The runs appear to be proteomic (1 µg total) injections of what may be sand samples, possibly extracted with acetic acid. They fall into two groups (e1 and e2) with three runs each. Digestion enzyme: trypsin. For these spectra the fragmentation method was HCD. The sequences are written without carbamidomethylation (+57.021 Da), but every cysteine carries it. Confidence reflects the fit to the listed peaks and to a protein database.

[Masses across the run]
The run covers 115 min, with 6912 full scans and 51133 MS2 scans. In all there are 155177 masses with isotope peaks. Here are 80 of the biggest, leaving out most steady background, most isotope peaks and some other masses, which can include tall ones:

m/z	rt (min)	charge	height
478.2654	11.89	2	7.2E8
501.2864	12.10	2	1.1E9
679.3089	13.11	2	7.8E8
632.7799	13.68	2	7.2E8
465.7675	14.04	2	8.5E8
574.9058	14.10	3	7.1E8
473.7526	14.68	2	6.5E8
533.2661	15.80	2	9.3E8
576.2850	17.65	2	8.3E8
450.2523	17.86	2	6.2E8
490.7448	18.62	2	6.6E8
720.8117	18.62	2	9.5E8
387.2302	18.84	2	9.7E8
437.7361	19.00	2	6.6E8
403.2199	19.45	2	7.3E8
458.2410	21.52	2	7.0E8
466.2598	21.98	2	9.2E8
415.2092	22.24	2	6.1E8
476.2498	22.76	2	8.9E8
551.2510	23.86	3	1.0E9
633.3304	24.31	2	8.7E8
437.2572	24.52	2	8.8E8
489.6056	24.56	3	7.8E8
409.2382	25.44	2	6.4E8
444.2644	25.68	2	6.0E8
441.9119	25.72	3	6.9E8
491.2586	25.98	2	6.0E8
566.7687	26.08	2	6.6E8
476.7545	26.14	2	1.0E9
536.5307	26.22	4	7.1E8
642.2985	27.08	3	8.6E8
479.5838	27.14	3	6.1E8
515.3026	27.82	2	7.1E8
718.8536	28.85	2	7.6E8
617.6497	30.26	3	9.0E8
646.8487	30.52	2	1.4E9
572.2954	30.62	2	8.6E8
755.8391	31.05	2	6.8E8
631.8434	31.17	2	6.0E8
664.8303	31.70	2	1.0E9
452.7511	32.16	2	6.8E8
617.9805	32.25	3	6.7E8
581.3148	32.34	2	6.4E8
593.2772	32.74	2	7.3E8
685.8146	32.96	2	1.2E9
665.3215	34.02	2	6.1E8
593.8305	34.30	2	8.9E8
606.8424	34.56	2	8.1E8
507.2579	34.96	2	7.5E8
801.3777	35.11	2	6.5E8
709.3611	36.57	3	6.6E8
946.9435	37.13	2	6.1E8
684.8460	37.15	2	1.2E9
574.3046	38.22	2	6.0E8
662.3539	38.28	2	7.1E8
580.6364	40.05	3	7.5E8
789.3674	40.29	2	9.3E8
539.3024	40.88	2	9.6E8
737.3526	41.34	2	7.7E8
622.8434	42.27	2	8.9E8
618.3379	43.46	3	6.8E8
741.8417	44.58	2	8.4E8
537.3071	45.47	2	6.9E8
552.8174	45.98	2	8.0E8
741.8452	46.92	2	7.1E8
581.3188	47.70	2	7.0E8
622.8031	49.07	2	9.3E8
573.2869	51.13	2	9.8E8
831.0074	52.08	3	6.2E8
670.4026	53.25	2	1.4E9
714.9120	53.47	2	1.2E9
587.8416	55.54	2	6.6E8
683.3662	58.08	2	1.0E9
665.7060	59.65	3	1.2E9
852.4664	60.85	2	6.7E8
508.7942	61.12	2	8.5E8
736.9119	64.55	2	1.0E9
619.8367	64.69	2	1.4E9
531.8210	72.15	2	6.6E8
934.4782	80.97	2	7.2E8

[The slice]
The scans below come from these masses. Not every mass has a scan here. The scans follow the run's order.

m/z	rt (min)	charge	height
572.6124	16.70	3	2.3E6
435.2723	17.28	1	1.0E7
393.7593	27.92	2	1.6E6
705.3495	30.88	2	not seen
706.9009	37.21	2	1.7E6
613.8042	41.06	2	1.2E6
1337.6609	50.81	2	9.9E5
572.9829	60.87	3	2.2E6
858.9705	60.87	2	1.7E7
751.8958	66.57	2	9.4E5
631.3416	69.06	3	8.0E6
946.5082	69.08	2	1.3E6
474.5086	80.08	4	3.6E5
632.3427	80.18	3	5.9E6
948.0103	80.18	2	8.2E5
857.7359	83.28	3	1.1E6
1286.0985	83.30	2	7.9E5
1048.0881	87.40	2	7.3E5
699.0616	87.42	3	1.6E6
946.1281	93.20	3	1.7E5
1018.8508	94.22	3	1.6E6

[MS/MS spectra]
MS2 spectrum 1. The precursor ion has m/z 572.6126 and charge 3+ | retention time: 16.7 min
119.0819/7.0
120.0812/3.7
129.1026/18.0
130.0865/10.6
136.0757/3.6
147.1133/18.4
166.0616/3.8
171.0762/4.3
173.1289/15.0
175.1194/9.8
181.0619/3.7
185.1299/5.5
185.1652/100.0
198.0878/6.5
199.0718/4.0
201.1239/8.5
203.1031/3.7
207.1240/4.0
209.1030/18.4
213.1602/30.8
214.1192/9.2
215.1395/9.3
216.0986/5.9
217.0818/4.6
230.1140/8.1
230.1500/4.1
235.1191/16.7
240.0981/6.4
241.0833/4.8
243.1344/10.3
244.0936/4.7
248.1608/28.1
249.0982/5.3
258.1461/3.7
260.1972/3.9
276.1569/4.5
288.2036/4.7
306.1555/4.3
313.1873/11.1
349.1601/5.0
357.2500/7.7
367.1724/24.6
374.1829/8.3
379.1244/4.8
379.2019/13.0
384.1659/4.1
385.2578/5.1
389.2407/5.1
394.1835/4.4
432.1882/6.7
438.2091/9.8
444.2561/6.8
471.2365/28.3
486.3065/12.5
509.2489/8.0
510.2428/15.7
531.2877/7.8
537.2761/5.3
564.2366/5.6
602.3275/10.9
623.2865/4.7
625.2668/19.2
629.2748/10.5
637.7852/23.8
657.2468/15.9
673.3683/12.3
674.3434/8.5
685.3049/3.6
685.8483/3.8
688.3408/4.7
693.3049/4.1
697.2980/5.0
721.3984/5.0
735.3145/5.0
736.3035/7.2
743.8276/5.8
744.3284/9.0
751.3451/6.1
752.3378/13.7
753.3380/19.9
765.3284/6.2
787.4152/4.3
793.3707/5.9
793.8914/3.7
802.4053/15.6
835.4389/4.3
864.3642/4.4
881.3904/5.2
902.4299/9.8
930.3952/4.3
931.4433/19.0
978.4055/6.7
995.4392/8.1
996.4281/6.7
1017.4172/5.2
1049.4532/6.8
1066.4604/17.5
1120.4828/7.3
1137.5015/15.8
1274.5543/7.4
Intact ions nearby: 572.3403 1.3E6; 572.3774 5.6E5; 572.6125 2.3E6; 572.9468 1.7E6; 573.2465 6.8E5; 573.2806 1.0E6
Labelled peaks: 147.1133 -> y1, 248.1608 -> y2, 379.2019 -> y3, 510.2428 -> y4, 625.2668 -> y5, 753.3380 -> y6, 881.3904 -> y7, 995.4392 -> y8, 1066.4604 -> y9, 1137.5015 -> y10, 1274.5543 -> y11, 637.7852 -> y11++, 752.3378 -> y13++, 213.1602 -> b2, 721.3984 -> b7, 835.4389 -> b8, 129.1026 -> y1-H2O, 130.0865 -> y1-NH3, 230.1500 -> y2-H2O, 735.3145 -> y6-H2O, 736.3035 -> y6-NH3, 864.3642 -> y7-NH3, 432.1882 -> y7-H2O++, 978.4055 -> y8-NH3, 1049.4532 -> y9-NH3, 1120.4828 -> y10-NH3, 629.2748 -> y11-NH3++, 693.3049 -> y12-NH3++, 743.8276 -> y13-NH3++, 793.3707 -> y14-NH3++, 537.2761 -> b10-H2O++, 185.1652 -> a2, 173.1289 -> int. VT-CO, 201.1239 -> int. VT, 209.1030 -> int. HA, 216.0986 -> int. QD-CO, 230.1140 -> int. TQ, 244.0936 -> int. QD, 349.1601 -> int. TQH-H2O, 367.1724 -> int. TQH, 394.1835 -> int. HAAN, 438.2091 -> int. TQHA, 744.3284 -> y13-NH3++ iso1
Top candidate: LVTQHAANQQDMMTK
Confidence in the match: almost certain

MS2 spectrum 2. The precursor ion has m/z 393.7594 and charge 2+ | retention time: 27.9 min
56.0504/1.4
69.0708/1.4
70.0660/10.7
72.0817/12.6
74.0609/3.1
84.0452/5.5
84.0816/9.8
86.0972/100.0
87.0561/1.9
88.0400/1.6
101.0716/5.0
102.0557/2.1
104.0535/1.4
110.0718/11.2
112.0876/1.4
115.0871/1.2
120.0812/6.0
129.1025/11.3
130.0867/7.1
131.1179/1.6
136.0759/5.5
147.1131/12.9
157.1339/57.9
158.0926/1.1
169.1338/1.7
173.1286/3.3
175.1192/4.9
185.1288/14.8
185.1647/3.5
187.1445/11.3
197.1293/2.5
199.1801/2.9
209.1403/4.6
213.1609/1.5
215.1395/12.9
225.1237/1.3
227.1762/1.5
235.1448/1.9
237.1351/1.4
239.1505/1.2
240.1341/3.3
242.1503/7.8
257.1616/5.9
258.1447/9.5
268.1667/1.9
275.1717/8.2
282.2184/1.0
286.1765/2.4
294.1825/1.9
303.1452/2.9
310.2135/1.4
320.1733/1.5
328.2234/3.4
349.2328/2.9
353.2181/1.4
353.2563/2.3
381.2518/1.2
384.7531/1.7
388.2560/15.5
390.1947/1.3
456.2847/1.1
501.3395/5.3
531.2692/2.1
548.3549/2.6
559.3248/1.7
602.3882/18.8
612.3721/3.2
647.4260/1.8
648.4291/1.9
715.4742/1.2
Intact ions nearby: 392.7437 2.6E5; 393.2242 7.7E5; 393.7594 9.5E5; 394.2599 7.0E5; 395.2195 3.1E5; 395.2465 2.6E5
Labelled peaks: 147.1131 -> y1, 275.1717 -> y2, 388.2560 -> y3, 501.3395 -> y4, 602.3882 -> y5, 715.4742 -> y6, 185.1288 -> b2, 286.1765 -> b3, 129.1025 -> y1-H2O, 130.0867 -> y1-NH3, 257.1616 -> y2-H2O, 258.1447 -> y2-NH3, 349.2328 -> y6-H2O++, 268.1667 -> b3-H2O, 381.2518 -> b4-H2O, 157.1339 -> a2, 384.7531 -> prec-H2O++, 187.1445 -> int. LT-CO, 197.1293 -> int. LT-H2O, 199.1801 -> int. IL-CO, 215.1395 -> int. LT, 227.1762 -> int. IL, 242.1503 -> int. LQ, 310.2135 -> int. LTI-H2O, 328.2234 -> int. LTI, 456.2847 -> int. TILQ, 74.0609 -> immonium T, 84.0452 -> immonium Q-NH3, 84.0816 -> immonium K-NH3, 86.0972 -> immonium L/I, 101.0716 -> immonium Q
Top candidate: ALTILQK
Confidence in the match: almost certain

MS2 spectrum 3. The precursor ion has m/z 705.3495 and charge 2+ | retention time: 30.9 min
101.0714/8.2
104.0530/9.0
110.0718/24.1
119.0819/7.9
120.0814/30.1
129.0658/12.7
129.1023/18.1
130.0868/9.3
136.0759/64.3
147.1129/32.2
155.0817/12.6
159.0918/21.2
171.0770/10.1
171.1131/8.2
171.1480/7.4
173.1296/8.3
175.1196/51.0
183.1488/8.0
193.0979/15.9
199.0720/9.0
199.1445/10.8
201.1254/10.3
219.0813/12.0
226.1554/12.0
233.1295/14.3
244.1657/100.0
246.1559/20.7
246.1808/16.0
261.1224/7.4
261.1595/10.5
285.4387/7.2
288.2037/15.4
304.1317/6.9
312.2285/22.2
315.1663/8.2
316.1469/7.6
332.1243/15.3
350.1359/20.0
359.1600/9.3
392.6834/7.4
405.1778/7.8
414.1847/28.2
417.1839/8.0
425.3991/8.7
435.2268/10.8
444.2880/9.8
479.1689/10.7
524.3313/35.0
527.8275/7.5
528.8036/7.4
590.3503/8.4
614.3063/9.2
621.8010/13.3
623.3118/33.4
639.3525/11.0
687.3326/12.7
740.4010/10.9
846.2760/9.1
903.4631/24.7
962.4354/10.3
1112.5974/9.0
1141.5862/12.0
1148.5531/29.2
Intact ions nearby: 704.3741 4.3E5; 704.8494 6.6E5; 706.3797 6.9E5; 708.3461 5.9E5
Labelled peaks: 175.1196 -> y1, 288.2037 -> y2, 524.3313 -> y4, 639.3525 -> y5, 740.4010 -> y6, 903.4631 -> y7, 1148.5531 -> y10, 623.3118 -> y11++, 261.1224 -> b2, 405.1778 -> b4, 614.3063 -> y11-H2O++, 233.1295 -> a2, 110.0718 -> immonium H, 136.0759 -> immonium Y
Top candidate: YPGSTYTDHVIR with an M+1 precursor
Confidence in the match: almost certain

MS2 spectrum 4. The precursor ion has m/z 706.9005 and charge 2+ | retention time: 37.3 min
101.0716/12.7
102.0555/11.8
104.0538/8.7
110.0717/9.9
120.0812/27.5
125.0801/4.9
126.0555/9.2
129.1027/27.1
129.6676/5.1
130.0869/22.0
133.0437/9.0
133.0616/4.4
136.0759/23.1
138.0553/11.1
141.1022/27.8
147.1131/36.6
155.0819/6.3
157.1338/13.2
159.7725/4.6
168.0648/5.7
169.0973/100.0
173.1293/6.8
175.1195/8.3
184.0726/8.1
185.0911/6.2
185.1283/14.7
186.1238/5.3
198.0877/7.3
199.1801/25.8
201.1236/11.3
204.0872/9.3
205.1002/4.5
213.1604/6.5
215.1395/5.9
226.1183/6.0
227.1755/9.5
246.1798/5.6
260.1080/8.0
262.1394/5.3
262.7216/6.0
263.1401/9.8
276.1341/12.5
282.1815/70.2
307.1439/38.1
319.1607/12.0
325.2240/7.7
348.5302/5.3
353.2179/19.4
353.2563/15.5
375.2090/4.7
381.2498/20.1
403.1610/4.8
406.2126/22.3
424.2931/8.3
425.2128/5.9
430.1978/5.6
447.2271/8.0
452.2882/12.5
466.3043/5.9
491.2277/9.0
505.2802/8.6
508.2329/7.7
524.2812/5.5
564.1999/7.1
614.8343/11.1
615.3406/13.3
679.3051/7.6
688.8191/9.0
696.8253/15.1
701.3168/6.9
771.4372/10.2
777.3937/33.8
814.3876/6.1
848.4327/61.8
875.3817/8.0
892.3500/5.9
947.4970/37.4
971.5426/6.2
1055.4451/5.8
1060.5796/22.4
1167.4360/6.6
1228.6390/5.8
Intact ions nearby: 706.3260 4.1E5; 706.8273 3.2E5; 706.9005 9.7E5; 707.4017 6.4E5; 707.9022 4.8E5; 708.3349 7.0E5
Labelled peaks: 147.1131 -> y1, 307.1439 -> y2, 406.2126 -> y3, 505.2802 -> y4, 777.3937 -> y7, 848.4327 -> y8, 947.4970 -> y9, 1060.5796 -> y10, 614.8343 -> y12++, 185.1283 -> b2, 282.1815 -> b3, 353.2179 -> b4, 466.3043 -> b5, 129.1027 -> y1-H2O, 130.0869 -> y1-NH3, 157.1338 -> a2, 325.2240 -> a4, 381.2498 -> int. PALV, 452.2882 -> int. PALVA, 133.0437 -> immonium C(cam), 615.3406 -> y12++ iso1
Top candidate: LAPALVAGNTVVCK
Confidence in the match: almost certain

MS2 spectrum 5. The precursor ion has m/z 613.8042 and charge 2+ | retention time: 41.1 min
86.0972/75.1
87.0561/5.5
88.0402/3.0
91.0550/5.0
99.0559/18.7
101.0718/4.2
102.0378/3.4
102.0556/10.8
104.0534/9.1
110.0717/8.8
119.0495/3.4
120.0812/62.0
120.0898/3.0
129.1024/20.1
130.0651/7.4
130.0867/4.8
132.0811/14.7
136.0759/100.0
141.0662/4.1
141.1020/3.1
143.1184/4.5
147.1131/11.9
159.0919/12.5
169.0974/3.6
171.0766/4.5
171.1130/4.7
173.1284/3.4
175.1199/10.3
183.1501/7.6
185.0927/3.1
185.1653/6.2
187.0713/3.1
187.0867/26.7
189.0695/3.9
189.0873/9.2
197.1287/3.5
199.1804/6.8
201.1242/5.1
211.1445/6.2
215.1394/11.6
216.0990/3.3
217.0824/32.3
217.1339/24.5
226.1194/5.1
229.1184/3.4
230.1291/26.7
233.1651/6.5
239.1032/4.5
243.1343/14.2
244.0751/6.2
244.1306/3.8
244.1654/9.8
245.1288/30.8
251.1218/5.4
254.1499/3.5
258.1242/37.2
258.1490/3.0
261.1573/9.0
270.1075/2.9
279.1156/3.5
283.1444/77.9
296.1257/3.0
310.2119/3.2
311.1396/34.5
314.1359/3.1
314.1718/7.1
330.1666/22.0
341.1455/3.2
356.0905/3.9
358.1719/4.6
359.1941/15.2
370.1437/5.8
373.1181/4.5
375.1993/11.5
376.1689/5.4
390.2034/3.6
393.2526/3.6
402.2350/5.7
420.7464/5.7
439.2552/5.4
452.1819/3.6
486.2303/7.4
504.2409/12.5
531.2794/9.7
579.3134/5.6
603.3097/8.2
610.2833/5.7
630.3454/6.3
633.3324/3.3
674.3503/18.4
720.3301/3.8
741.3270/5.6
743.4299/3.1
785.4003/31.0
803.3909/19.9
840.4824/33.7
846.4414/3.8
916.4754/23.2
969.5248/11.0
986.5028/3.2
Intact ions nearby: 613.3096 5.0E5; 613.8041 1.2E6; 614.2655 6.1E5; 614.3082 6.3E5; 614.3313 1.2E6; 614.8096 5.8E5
Labelled peaks: 147.1131 -> y1, 261.1573 -> y2, 375.1993 -> y3, 504.2409 -> y4, 603.3097 -> y5, 674.3503 -> y6, 803.3909 -> y7, 916.4754 -> y8, 311.1396 -> b2, 129.1024 -> y1-H2O, 130.0867 -> y1-NH3, 244.1306 -> y2-NH3, 358.1719 -> y3-NH3, 486.2303 -> y4-H2O, 283.1444 -> a2, 143.1184 -> int. AV-CO, 171.1130 -> int. AV, 201.1242 -> int. VE-CO, 215.1394 -> int. LE-CO, 229.1184 -> int. VE, 243.1343 -> int. LE, 314.1718 -> int. LEA, 390.2034 -> int. FLE, 86.0972 -> immonium L/I, 87.0561 -> immonium N, 102.0556 -> immonium E, 120.0812 -> immonium F, 136.0759 -> immonium Y
Top candidate: YFLEAVENNK
Confidence in the match: highly likely
Probably mixed in: AWEPLVESAPK [z=2] - 244.1654 -> y2, 258.1242 -> b2, 402.2350 -> y4, 531.2794 -> y5, 630.3454 -> y6, 743.4299 -> y7, 840.4824 -> y8, 969.5248 -> y9

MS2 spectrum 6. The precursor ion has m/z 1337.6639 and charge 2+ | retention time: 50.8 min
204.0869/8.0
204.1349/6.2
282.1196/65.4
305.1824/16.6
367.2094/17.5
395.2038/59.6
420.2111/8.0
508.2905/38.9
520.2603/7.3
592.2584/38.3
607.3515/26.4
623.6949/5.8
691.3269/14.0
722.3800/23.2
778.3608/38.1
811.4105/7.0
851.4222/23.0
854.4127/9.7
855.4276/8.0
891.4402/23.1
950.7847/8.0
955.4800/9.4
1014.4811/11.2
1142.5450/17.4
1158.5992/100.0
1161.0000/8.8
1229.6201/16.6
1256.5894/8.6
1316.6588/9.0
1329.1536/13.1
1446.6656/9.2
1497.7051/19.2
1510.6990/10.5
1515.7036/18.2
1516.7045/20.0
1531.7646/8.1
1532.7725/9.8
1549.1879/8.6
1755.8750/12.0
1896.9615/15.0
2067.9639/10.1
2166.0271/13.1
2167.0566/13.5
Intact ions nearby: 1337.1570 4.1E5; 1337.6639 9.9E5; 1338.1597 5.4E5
Labelled peaks: 204.1349 -> y2, 305.1824 -> y3, 420.2111 -> y4, 592.2584 -> y6, 691.3269 -> y7, 778.3608 -> y8, 891.4402 -> y9, 1158.5992 -> y12, 1229.6201 -> y13, 1316.6588 -> y14, 1531.7646 -> y16, 2166.0271 -> y21, 282.1196 -> b3, 395.2038 -> b4, 508.2905 -> b5, 607.3515 -> b6, 722.3800 -> b7, 851.4222 -> b8, 1014.4811 -> b9, 1142.5450 -> b10, 1256.5894 -> b11, 1515.7036 -> b14, 1497.7051 -> b14-H2O, 367.2094 -> a4, 1516.7045 -> b14 iso1, 1532.7725 -> y16 iso1
Top candidate: SGHIIVDEYQNTSAPGILSVGDDTGK with an M+1 precursor
Confidence in the match: almost certain

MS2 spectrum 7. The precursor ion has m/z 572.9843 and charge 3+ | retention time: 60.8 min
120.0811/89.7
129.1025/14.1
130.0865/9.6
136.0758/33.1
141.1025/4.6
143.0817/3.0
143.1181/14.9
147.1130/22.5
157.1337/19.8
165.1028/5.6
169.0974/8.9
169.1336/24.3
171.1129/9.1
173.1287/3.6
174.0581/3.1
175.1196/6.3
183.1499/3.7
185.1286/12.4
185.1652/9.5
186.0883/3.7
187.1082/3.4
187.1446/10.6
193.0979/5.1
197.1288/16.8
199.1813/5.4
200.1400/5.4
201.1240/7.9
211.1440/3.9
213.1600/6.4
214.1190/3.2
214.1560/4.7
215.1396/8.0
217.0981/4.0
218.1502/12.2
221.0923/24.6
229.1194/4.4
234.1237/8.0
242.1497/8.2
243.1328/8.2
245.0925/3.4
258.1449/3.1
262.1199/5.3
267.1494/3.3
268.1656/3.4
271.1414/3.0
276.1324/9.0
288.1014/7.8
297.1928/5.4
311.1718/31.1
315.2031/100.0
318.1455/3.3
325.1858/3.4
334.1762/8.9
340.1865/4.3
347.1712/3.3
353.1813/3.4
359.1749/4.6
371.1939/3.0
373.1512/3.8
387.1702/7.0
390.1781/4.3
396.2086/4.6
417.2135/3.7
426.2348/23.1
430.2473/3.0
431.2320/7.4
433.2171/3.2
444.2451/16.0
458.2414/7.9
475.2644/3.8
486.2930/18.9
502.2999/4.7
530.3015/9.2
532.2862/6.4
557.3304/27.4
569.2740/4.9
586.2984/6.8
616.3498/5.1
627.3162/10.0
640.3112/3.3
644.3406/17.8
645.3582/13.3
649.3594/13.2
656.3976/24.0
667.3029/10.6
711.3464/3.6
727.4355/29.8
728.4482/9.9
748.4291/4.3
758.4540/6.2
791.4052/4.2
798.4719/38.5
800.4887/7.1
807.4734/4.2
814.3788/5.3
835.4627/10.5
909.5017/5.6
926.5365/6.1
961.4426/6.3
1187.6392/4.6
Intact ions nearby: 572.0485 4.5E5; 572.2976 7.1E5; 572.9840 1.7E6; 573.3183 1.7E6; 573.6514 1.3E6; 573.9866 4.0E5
Labelled peaks: 147.1130 -> y1, 218.1502 -> y2, 315.2031 -> y3, 444.2451 -> y4, 557.3304 -> y5, 656.3976 -> y6, 727.4355 -> y7, 798.4719 -> y8, 926.5365 -> y9, 1187.6392 -> y11, 221.0923 -> b2, 334.1762 -> b3, 431.2320 -> b4, 530.3015 -> b5, 644.3406 -> b6, 791.4052 -> b7, 129.1025 -> y1-H2O, 130.0865 -> y1-NH3, 200.1400 -> y2-H2O, 201.1240 -> y2-NH3, 297.1928 -> y3-H2O, 426.2348 -> y4-H2O, 909.5017 -> y9-NH3, 627.3162 -> b6-NH3, 193.0979 -> a2, 502.2999 -> a5, 616.3498 -> a6, 141.1025 -> int. PA-CO, 143.0817 -> int. AA, 143.1181 -> int. GL-CO, 169.0974 -> int. PA, 169.1336 -> int. PV-CO, 171.1129 -> int. GL, 183.1499 -> int. LP-CO, 185.1652 -> int. VI-CO, 197.1288 -> int. PV, 211.1440 -> int. LP, 213.1600 -> int. VI, 214.1190 -> int. VN, 215.1396 -> int. IE-CO, 234.1237 -> int. NF-CO, 242.1497 -> int. AAV, 243.1328 -> int. IE, 262.1199 -> int. NF, 268.1656 -> int. GLP, 271.1414 -> int. QAA, 276.1324 -> int. FQ, 311.1718 -> int. PVN, 340.1865 -> int. IEP, 347.1712 -> int. FQA, 390.1781 -> int. NFQ, 458.2414 -> int. PVNF, 586.2984 -> int. PVNFQ, 120.0811 -> immonium F, 136.0758 -> immonium Y
Top candidate: YGLPVNFQAAVIEPAK
Confidence in the match: almost certain

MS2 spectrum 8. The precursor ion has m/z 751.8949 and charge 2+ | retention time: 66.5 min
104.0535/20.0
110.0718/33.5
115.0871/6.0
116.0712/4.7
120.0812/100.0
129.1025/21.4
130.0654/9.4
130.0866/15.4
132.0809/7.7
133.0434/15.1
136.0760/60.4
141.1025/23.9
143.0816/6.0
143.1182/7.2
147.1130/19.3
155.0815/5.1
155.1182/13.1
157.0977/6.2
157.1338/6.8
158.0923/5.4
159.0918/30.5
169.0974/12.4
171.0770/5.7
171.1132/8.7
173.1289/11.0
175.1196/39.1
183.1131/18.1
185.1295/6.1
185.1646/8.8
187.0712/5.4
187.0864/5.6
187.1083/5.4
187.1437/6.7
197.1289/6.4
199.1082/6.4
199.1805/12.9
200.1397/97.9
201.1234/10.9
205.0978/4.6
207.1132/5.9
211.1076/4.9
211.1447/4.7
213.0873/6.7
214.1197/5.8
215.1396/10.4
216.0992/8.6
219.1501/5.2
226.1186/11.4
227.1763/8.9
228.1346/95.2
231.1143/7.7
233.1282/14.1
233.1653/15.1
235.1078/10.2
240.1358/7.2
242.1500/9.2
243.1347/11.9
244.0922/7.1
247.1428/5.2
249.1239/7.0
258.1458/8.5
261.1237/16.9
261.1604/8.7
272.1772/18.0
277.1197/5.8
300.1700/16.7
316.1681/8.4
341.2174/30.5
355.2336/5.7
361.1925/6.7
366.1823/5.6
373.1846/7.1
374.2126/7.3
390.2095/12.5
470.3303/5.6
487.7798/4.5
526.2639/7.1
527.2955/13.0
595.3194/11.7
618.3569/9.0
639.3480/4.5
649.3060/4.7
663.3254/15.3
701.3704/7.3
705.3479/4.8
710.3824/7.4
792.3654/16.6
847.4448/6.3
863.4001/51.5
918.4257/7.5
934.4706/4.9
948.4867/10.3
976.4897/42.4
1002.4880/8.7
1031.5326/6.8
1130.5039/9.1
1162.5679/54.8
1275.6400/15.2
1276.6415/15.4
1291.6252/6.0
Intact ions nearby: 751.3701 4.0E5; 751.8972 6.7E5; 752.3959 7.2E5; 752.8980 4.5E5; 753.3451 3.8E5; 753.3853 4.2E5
Labelled peaks: 175.1196 -> y1, 390.2095 -> y3, 663.3254 -> y5, 792.3654 -> y6, 863.4001 -> y7, 976.4897 -> y8, 1162.5679 -> y9, 1275.6400 -> y10, 228.1346 -> b2, 341.2174 -> b3, 527.2955 -> b4, 158.0923 -> y1-NH3, 373.1846 -> y3-NH3, 211.1076 -> b2-NH3, 200.1397 -> a2, 133.0434 -> immonium C(cam), 159.0918 -> immonium W, 1276.6415 -> y10 iso1
Top candidate: NIIWIAECISQR
Confidence in the match: almost certain

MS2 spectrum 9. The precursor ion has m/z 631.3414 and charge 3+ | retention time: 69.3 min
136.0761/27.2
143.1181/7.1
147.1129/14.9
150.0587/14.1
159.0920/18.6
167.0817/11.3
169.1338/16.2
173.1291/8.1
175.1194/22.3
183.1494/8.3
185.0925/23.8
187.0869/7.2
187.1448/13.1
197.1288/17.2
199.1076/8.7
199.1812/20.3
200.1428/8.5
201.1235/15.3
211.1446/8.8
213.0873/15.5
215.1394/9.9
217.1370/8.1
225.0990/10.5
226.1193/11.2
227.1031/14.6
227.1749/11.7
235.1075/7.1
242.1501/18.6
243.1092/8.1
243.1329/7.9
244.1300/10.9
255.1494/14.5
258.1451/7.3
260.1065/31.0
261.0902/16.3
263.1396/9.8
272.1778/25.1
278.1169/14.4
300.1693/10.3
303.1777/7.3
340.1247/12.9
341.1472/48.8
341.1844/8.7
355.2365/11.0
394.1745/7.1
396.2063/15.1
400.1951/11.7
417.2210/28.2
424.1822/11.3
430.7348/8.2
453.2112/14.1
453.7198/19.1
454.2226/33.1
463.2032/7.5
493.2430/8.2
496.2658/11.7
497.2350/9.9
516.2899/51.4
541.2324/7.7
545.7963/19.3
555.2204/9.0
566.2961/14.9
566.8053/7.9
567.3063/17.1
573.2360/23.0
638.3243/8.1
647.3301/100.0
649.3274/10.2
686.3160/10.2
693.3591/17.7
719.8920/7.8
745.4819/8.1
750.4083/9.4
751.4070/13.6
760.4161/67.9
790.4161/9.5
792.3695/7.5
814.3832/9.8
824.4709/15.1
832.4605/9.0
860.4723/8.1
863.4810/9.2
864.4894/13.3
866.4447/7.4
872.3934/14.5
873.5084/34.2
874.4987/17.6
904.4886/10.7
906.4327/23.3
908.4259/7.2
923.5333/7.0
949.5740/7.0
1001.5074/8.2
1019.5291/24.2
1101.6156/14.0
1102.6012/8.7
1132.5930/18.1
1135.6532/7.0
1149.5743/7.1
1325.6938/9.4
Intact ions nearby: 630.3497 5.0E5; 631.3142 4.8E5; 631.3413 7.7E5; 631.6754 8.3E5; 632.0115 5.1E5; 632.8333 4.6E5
Labelled peaks: 175.1194 -> y1, 303.1777 -> y2, 417.2210 -> y3, 516.2899 -> y4, 647.3301 -> y5, 760.4161 -> y6, 873.5084 -> y7, 1101.6156 -> y9, 1325.6938 -> y11, 719.8920 -> y12++, 213.0873 -> b2, 341.1472 -> b3, 567.3063 -> b5, 396.2063 -> b7++, 906.4327 -> b8, 453.7198 -> b8++, 1019.5291 -> b9, 1132.5930 -> b10, 566.8053 -> b10++, 400.1951 -> y3-NH3, 1001.5074 -> b9-H2O, 185.0925 -> a2, 173.1291 -> int. IS-CO, 199.1812 -> int. LI-CO, 201.1235 -> int. IS, 225.0990 -> int. SH, 226.1193 -> int. PQ, 227.1749 -> int. LI, 242.1501 -> int. QL, 243.1092 -> int. NQ, 340.1247 -> int. SHD, 355.2365 -> int. QLI, 453.2112 -> int. ISHD
Top candidate: DPQLISHDILIMVNQR
Confidence in the match: almost certain

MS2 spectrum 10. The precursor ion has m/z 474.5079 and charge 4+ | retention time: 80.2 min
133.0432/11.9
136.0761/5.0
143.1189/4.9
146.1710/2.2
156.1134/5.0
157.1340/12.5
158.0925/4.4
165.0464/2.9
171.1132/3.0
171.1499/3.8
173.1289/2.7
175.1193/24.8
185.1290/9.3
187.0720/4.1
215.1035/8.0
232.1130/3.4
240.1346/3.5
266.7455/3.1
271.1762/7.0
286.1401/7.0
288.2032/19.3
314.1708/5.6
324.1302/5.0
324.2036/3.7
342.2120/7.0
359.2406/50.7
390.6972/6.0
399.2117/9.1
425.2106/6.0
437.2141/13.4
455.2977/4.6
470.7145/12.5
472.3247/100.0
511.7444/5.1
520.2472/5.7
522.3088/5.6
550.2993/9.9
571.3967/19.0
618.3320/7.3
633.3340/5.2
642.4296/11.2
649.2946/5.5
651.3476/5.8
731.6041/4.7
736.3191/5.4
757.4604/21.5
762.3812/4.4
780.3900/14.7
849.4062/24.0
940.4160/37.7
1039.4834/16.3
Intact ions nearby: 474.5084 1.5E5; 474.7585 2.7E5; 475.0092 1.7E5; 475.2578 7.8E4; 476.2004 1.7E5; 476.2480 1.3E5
Labelled peaks: 175.1193 -> y1, 288.2032 -> y2, 359.2406 -> y3, 472.3247 -> y4, 571.3967 -> y5, 642.4296 -> y6, 757.4604 -> y7, 185.1290 -> b2, 437.2141 -> b4, 550.2993 -> b5, 651.3476 -> b6, 780.3900 -> b7, 390.6972 -> b7++, 940.4160 -> b8, 470.7145 -> b8++, 1039.4834 -> b9, 520.2472 -> b9++, 158.0925 -> y1-NH3, 271.1762 -> y2-NH3, 342.2120 -> y3-NH3, 455.2977 -> y4-NH3, 633.3340 -> b6-H2O, 762.3812 -> b7-H2O, 157.1340 -> a2, 143.1189 -> int. AV-CO, 171.1132 -> int. AV, 187.0720 -> int. AD, 215.1035 -> int. VD, 286.1401 -> int. VDA, 314.1708 -> int. VVD, 324.1302 -> int. ADH, 133.0432 -> immonium C(cam)
Top candidate: LADHITECVVDAVLAIR
Confidence in the match: almost certain

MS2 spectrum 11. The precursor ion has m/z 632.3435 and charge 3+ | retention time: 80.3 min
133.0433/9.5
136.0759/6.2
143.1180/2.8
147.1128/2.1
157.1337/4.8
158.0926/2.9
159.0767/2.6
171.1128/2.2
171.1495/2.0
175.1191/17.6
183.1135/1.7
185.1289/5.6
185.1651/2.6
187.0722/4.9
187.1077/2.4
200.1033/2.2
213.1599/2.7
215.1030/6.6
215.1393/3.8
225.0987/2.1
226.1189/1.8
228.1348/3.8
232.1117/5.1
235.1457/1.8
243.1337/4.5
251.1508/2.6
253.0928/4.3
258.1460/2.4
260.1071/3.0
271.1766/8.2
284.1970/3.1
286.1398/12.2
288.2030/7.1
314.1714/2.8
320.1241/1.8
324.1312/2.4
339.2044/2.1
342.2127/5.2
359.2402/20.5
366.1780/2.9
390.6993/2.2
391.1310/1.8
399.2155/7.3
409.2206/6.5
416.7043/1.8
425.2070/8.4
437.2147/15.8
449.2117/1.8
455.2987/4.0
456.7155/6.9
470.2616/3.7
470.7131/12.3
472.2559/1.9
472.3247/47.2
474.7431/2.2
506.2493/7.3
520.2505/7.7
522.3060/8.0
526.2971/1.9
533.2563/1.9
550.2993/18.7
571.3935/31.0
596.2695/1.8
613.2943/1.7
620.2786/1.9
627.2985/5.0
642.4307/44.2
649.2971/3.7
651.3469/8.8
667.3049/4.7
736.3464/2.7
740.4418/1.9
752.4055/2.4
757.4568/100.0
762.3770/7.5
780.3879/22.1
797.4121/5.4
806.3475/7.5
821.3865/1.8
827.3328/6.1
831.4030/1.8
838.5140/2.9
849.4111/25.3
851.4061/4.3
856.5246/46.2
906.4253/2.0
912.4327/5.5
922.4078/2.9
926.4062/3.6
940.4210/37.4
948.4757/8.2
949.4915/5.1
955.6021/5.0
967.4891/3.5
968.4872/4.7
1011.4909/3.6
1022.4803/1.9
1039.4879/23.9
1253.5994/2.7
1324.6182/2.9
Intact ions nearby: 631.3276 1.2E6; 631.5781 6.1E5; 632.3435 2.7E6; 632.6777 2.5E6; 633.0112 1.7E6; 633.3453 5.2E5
The same neutral mass as scan 10, in a different charge state and at about the same time. Shared peaks include scan 10's b9++, y1, y2, y3, y4, y5, y6 and y7.
Labelled peaks: 175.1191 -> y1, 288.2030 -> y2, 359.2402 -> y3, 472.3247 -> y4, 571.3935 -> y5, 642.4307 -> y6, 757.4568 -> y7, 856.5246 -> y8, 955.6021 -> y9, 185.1289 -> b2, 437.2147 -> b4, 550.2993 -> b5, 651.3469 -> b6, 780.3879 -> b7, 390.6993 -> b7++, 940.4210 -> b8, 470.7131 -> b8++, 1039.4879 -> b9, 520.2505 -> b9++, 627.2985 -> b11++, 1324.6182 -> b12, 158.0926 -> y1-NH3, 271.1766 -> y2-NH3, 342.2127 -> y3-NH3, 455.2987 -> y4-NH3, 838.5140 -> y8-H2O, 762.3770 -> b7-H2O, 922.4078 -> b8-H2O, 157.1337 -> a2, 409.2206 -> a4, 522.3060 -> a5, 1011.4909 -> a9, 143.1180 -> int. AV-CO, 159.0767 -> int. AD-CO, 171.1128 -> int. AV, 185.1651 -> int. VL-CO, 187.0722 -> int. AD, 187.1077 -> int. VD-CO, 213.1599 -> int. VL, 215.1030 -> int. VD, 215.1393 -> int. IT, 225.0987 -> int. DH-CO, 232.1117 -> int. CV-CO, 251.1508 -> int. HI, 253.0928 -> int. DH, 260.1071 -> int. CV, 284.1970 -> int. AVL, 286.1398 -> int. VDA, 314.1714 -> int. VVD, 324.1312 -> int. ADH, 366.1780 -> int. DHI, 391.1310 -> int. TEC, 133.0433 -> immonium C(cam)
Top candidate: LADHITECVVDAVLAIR
Confidence in the match: almost certain

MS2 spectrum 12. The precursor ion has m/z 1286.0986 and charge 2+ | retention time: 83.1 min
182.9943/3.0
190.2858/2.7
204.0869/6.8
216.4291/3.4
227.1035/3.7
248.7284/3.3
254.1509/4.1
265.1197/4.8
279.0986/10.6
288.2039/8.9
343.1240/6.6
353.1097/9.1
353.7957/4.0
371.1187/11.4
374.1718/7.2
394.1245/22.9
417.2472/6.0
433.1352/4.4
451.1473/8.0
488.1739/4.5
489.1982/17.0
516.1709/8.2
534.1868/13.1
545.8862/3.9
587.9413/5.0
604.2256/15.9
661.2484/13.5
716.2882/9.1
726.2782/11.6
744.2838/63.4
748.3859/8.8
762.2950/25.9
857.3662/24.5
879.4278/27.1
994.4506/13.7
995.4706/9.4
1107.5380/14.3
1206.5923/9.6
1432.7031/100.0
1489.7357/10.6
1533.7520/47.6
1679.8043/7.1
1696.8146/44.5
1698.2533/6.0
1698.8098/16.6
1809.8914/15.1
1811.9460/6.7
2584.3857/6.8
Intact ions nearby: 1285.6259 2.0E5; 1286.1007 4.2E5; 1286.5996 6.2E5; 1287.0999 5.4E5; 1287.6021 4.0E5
Labelled peaks: 288.2039 -> y2, 417.2472 -> y3, 748.3859 -> y6, 879.4278 -> y7, 994.4506 -> y8, 1107.5380 -> y9, 1432.7031 -> y12, 1533.7520 -> y13, 1696.8146 -> y14, 1809.8914 -> y15, 374.1718 -> b3, 489.1982 -> b4, 604.2256 -> b5, 661.2484 -> b6, 762.2950 -> b7, 744.2838 -> b7-H2O, 857.3662 -> b8-H2O, 227.1035 -> int. PE, 265.1197 -> int. YT, 279.0986 -> int. YD, 394.1245 -> int. YDD, 451.1473 -> int. YDDG
Top candidate: (-17.03)-QVYDDGTLYTPEVLDMTTEELR
Confidence in the match: almost certain

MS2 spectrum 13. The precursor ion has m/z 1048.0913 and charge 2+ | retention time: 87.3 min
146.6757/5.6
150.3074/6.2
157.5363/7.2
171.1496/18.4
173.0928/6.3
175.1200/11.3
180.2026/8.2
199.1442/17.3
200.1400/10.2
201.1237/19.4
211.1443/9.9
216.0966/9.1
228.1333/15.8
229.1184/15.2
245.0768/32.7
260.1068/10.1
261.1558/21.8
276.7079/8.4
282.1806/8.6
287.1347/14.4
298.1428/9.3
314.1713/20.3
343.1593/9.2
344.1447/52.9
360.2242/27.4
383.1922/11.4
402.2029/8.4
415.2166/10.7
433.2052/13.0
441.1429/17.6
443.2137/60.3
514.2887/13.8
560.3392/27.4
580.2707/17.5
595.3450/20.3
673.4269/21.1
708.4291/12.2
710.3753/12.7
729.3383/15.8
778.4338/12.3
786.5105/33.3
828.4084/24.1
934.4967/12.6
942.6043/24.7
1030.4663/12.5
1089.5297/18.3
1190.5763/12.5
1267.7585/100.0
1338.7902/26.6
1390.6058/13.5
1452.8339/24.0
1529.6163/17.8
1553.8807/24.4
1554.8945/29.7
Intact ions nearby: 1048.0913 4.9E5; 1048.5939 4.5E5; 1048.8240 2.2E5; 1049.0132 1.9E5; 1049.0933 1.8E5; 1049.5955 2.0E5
Labelled peaks: 261.1558 -> y3, 360.2242 -> y4, 560.3392 -> y6, 673.4269 -> y7, 786.5105 -> y8, 942.6043 -> y10, 1267.7585 -> y13, 1338.7902 -> y14, 1452.8339 -> y15, 1553.8807 -> y16, 199.1442 -> b2, 314.1713 -> b3, 443.2137 -> b4, 828.4084 -> b8, 171.1496 -> a2, 415.2166 -> a4, 201.1237 -> int. VT, 211.1443 -> int. PL, 216.0966 -> int. TN, 229.1184 -> int. EV, 245.0768 -> int. DE, 282.1806 -> int. APL, 287.1347 -> int. TNA, 344.1447 -> int. VDE, 383.1922 -> int. PLDG, 595.3450 -> int. PLDGVL, 1554.8945 -> y16 iso1
Top candidate: VVDEVTNAPLDGVLLSLVGGK
Confidence in the match: almost certain
Probably mixed in: GMAMNLDVDNVGVVVFGNDK [z=2] - 260.1068 -> b3, 433.2052 -> y4, 580.2707 -> y5, 934.4967 -> y9

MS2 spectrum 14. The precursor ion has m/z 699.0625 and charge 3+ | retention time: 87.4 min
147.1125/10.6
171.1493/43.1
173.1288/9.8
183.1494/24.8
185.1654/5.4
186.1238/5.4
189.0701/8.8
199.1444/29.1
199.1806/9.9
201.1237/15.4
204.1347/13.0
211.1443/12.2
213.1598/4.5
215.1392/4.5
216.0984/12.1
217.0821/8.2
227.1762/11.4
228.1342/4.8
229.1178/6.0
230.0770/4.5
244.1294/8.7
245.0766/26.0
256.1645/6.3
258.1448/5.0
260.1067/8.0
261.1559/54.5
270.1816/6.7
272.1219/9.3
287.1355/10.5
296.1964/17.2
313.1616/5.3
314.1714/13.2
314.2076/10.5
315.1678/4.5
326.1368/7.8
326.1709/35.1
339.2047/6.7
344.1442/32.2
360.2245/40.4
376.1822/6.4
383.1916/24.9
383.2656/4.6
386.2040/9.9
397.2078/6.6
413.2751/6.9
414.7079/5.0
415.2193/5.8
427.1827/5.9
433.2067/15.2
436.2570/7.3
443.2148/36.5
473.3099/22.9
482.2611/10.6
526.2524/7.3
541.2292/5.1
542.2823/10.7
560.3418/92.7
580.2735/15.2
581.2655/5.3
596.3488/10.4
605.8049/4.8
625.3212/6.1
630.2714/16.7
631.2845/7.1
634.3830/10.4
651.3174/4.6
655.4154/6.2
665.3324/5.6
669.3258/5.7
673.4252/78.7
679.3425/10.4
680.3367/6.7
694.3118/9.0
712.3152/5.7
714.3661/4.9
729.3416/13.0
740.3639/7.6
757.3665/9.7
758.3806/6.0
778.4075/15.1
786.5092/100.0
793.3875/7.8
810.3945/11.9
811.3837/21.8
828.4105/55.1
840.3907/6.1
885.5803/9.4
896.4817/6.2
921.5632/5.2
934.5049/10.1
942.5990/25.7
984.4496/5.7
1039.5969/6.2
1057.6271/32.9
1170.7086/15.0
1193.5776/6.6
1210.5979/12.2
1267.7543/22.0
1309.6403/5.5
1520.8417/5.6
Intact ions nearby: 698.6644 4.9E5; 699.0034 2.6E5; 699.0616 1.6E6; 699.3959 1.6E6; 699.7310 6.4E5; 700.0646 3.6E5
Same neutral mass as scan 13, at another charge and at about the same time. The peaks in common include that scan's b8, y3, y4, y6, y7, y8, y10 and y13.
Labelled peaks: 147.1125 -> y1, 204.1347 -> y2, 261.1559 -> y3, 360.2245 -> y4, 473.3099 -> y5, 560.3418 -> y6, 673.4252 -> y7, 786.5092 -> y8, 885.5803 -> y9, 942.5990 -> y10, 1057.6271 -> y11, 1170.7086 -> y12, 1267.7543 -> y13, 634.3830 -> y13++, 199.1444 -> b2, 314.1714 -> b3, 443.2148 -> b4, 542.2823 -> b5, 757.3665 -> b7, 828.4105 -> b8, 1210.5979 -> b12, 186.1238 -> y2-H2O, 244.1294 -> y3-NH3, 655.4154 -> y7-H2O, 625.3212 -> b6-H2O, 810.3945 -> b8-H2O, 811.3837 -> b8-NH3, 1193.5776 -> b12-NH3, 171.1493 -> a2, 415.2193 -> a4, 173.1288 -> int. VT-CO, 183.1494 -> int. PL-CO, 185.1654 -> int. VL-CO, 199.1806 -> int. LL-CO, 201.1237 -> int. VT, 211.1443 -> int. PL, 213.1598 -> int. VL, 216.0984 -> int. TN, 217.0821 -> int. DE-CO, 227.1762 -> int. LL, 229.1178 -> int. EV, 245.0766 -> int. DE, 270.1816 -> int. GVL, 272.1219 -> int. DGV, 287.1355 -> int. TNA, 296.1964 -> int. LLS-H2O, 314.2076 -> int. LLS, 315.1678 -> int. VTN, 326.1368 -> int. VDE-H2O, 326.1709 -> int. PLD, 344.1442 -> int. VDE, 383.1916 -> int. PLDG, 383.2656 -> int. GVLL, 386.2040 -> int. VTNA, 397.2078 -> int. APLD, 413.2751 -> int. VLLS, 482.2611 -> int. PLDGV
Top candidate: VVDEVTNAPLDGVLLSLVGGK
Confidence in the match: almost certain
Probably mixed in: GMAMNLDVDNVGVVVFGNDK [z=3] - 189.0701 -> b2, 260.1067 -> b3, 376.1822 -> y3, 433.2067 -> y4, 580.2735 -> y5, 679.3425 -> y6, 778.4075 -> y7, 934.5049 -> y9

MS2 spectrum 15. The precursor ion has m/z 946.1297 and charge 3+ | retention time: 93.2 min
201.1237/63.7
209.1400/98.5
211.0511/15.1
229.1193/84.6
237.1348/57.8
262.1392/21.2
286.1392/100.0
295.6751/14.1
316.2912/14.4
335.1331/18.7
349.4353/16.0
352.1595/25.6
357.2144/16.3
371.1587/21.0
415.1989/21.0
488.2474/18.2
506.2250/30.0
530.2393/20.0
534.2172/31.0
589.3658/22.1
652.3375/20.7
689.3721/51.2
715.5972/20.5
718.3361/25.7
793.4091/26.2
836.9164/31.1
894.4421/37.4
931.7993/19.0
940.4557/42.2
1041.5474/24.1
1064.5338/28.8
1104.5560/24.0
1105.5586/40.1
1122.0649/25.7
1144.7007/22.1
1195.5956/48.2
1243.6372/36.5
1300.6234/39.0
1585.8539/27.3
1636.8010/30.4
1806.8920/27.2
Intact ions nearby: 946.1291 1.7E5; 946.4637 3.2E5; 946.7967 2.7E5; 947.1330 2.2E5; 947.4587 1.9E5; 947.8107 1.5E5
Labelled peaks: 262.1392 -> y2, 652.3375 -> y6, 894.4421 -> y8, 689.3721 -> y12++, 1104.5560 -> y20++, 1300.6234 -> y23++, 237.1348 -> b2, 352.1595 -> b3, 415.1989 -> b7++, 209.1400 -> a2, 940.4557 -> prec-NH3+++, 286.1392 -> int. GDI
Top candidate: HVDNYSIDELTGDIRDVIEGLGYDK
Confidence in the match: highly likely

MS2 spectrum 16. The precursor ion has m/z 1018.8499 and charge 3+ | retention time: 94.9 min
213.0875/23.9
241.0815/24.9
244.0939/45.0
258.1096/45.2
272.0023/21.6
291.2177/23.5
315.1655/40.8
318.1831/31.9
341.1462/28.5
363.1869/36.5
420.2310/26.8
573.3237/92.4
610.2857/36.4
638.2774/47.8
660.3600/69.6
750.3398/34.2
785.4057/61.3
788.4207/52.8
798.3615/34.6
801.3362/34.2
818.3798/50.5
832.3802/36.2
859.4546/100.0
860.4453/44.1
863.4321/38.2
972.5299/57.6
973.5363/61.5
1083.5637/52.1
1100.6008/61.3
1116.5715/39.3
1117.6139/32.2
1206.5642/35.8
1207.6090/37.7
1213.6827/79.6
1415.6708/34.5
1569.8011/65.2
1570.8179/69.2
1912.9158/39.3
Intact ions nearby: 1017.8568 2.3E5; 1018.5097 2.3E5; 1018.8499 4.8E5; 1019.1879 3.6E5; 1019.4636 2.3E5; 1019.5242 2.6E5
Labelled peaks: none made
Top candidate: no peptide assigned

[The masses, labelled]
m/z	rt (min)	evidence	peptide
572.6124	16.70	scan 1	LVTQHAANQQDMMTK
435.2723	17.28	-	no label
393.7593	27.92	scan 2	ALTILQK
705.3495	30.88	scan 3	YPGSTYTDHVIR with an M+1 precursor
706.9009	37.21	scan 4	LAPALVAGNTVVCK
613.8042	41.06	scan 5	YFLEAVENNK
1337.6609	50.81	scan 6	SGHIIVDEYQNTSAPGILSVGDDTGK with an M+1 precursor
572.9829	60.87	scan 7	YGLPVNFQAAVIEPAK
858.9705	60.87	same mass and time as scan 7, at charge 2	YGLPVNFQAAVIEPAK
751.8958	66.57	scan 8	NIIWIAECISQR
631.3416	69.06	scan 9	DPQLISHDILIMVNQR
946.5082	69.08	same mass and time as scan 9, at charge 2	DPQLISHDILIMVNQR
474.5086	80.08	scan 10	LADHITECVVDAVLAIR
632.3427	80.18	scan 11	LADHITECVVDAVLAIR
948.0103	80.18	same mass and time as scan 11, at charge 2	LADHITECVVDAVLAIR
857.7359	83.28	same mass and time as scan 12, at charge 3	(-17.03)-QVYDDGTLYTPEVLDMTTEELR
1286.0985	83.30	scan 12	(-17.03)-QVYDDGTLYTPEVLDMTTEELR
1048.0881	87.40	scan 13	VVDEVTNAPLDGVLLSLVGGK
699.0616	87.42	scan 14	VVDEVTNAPLDGVLLSLVGGK
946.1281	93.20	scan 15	HVDNYSIDELTGDIRDVIEGLGYDK
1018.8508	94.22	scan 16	no label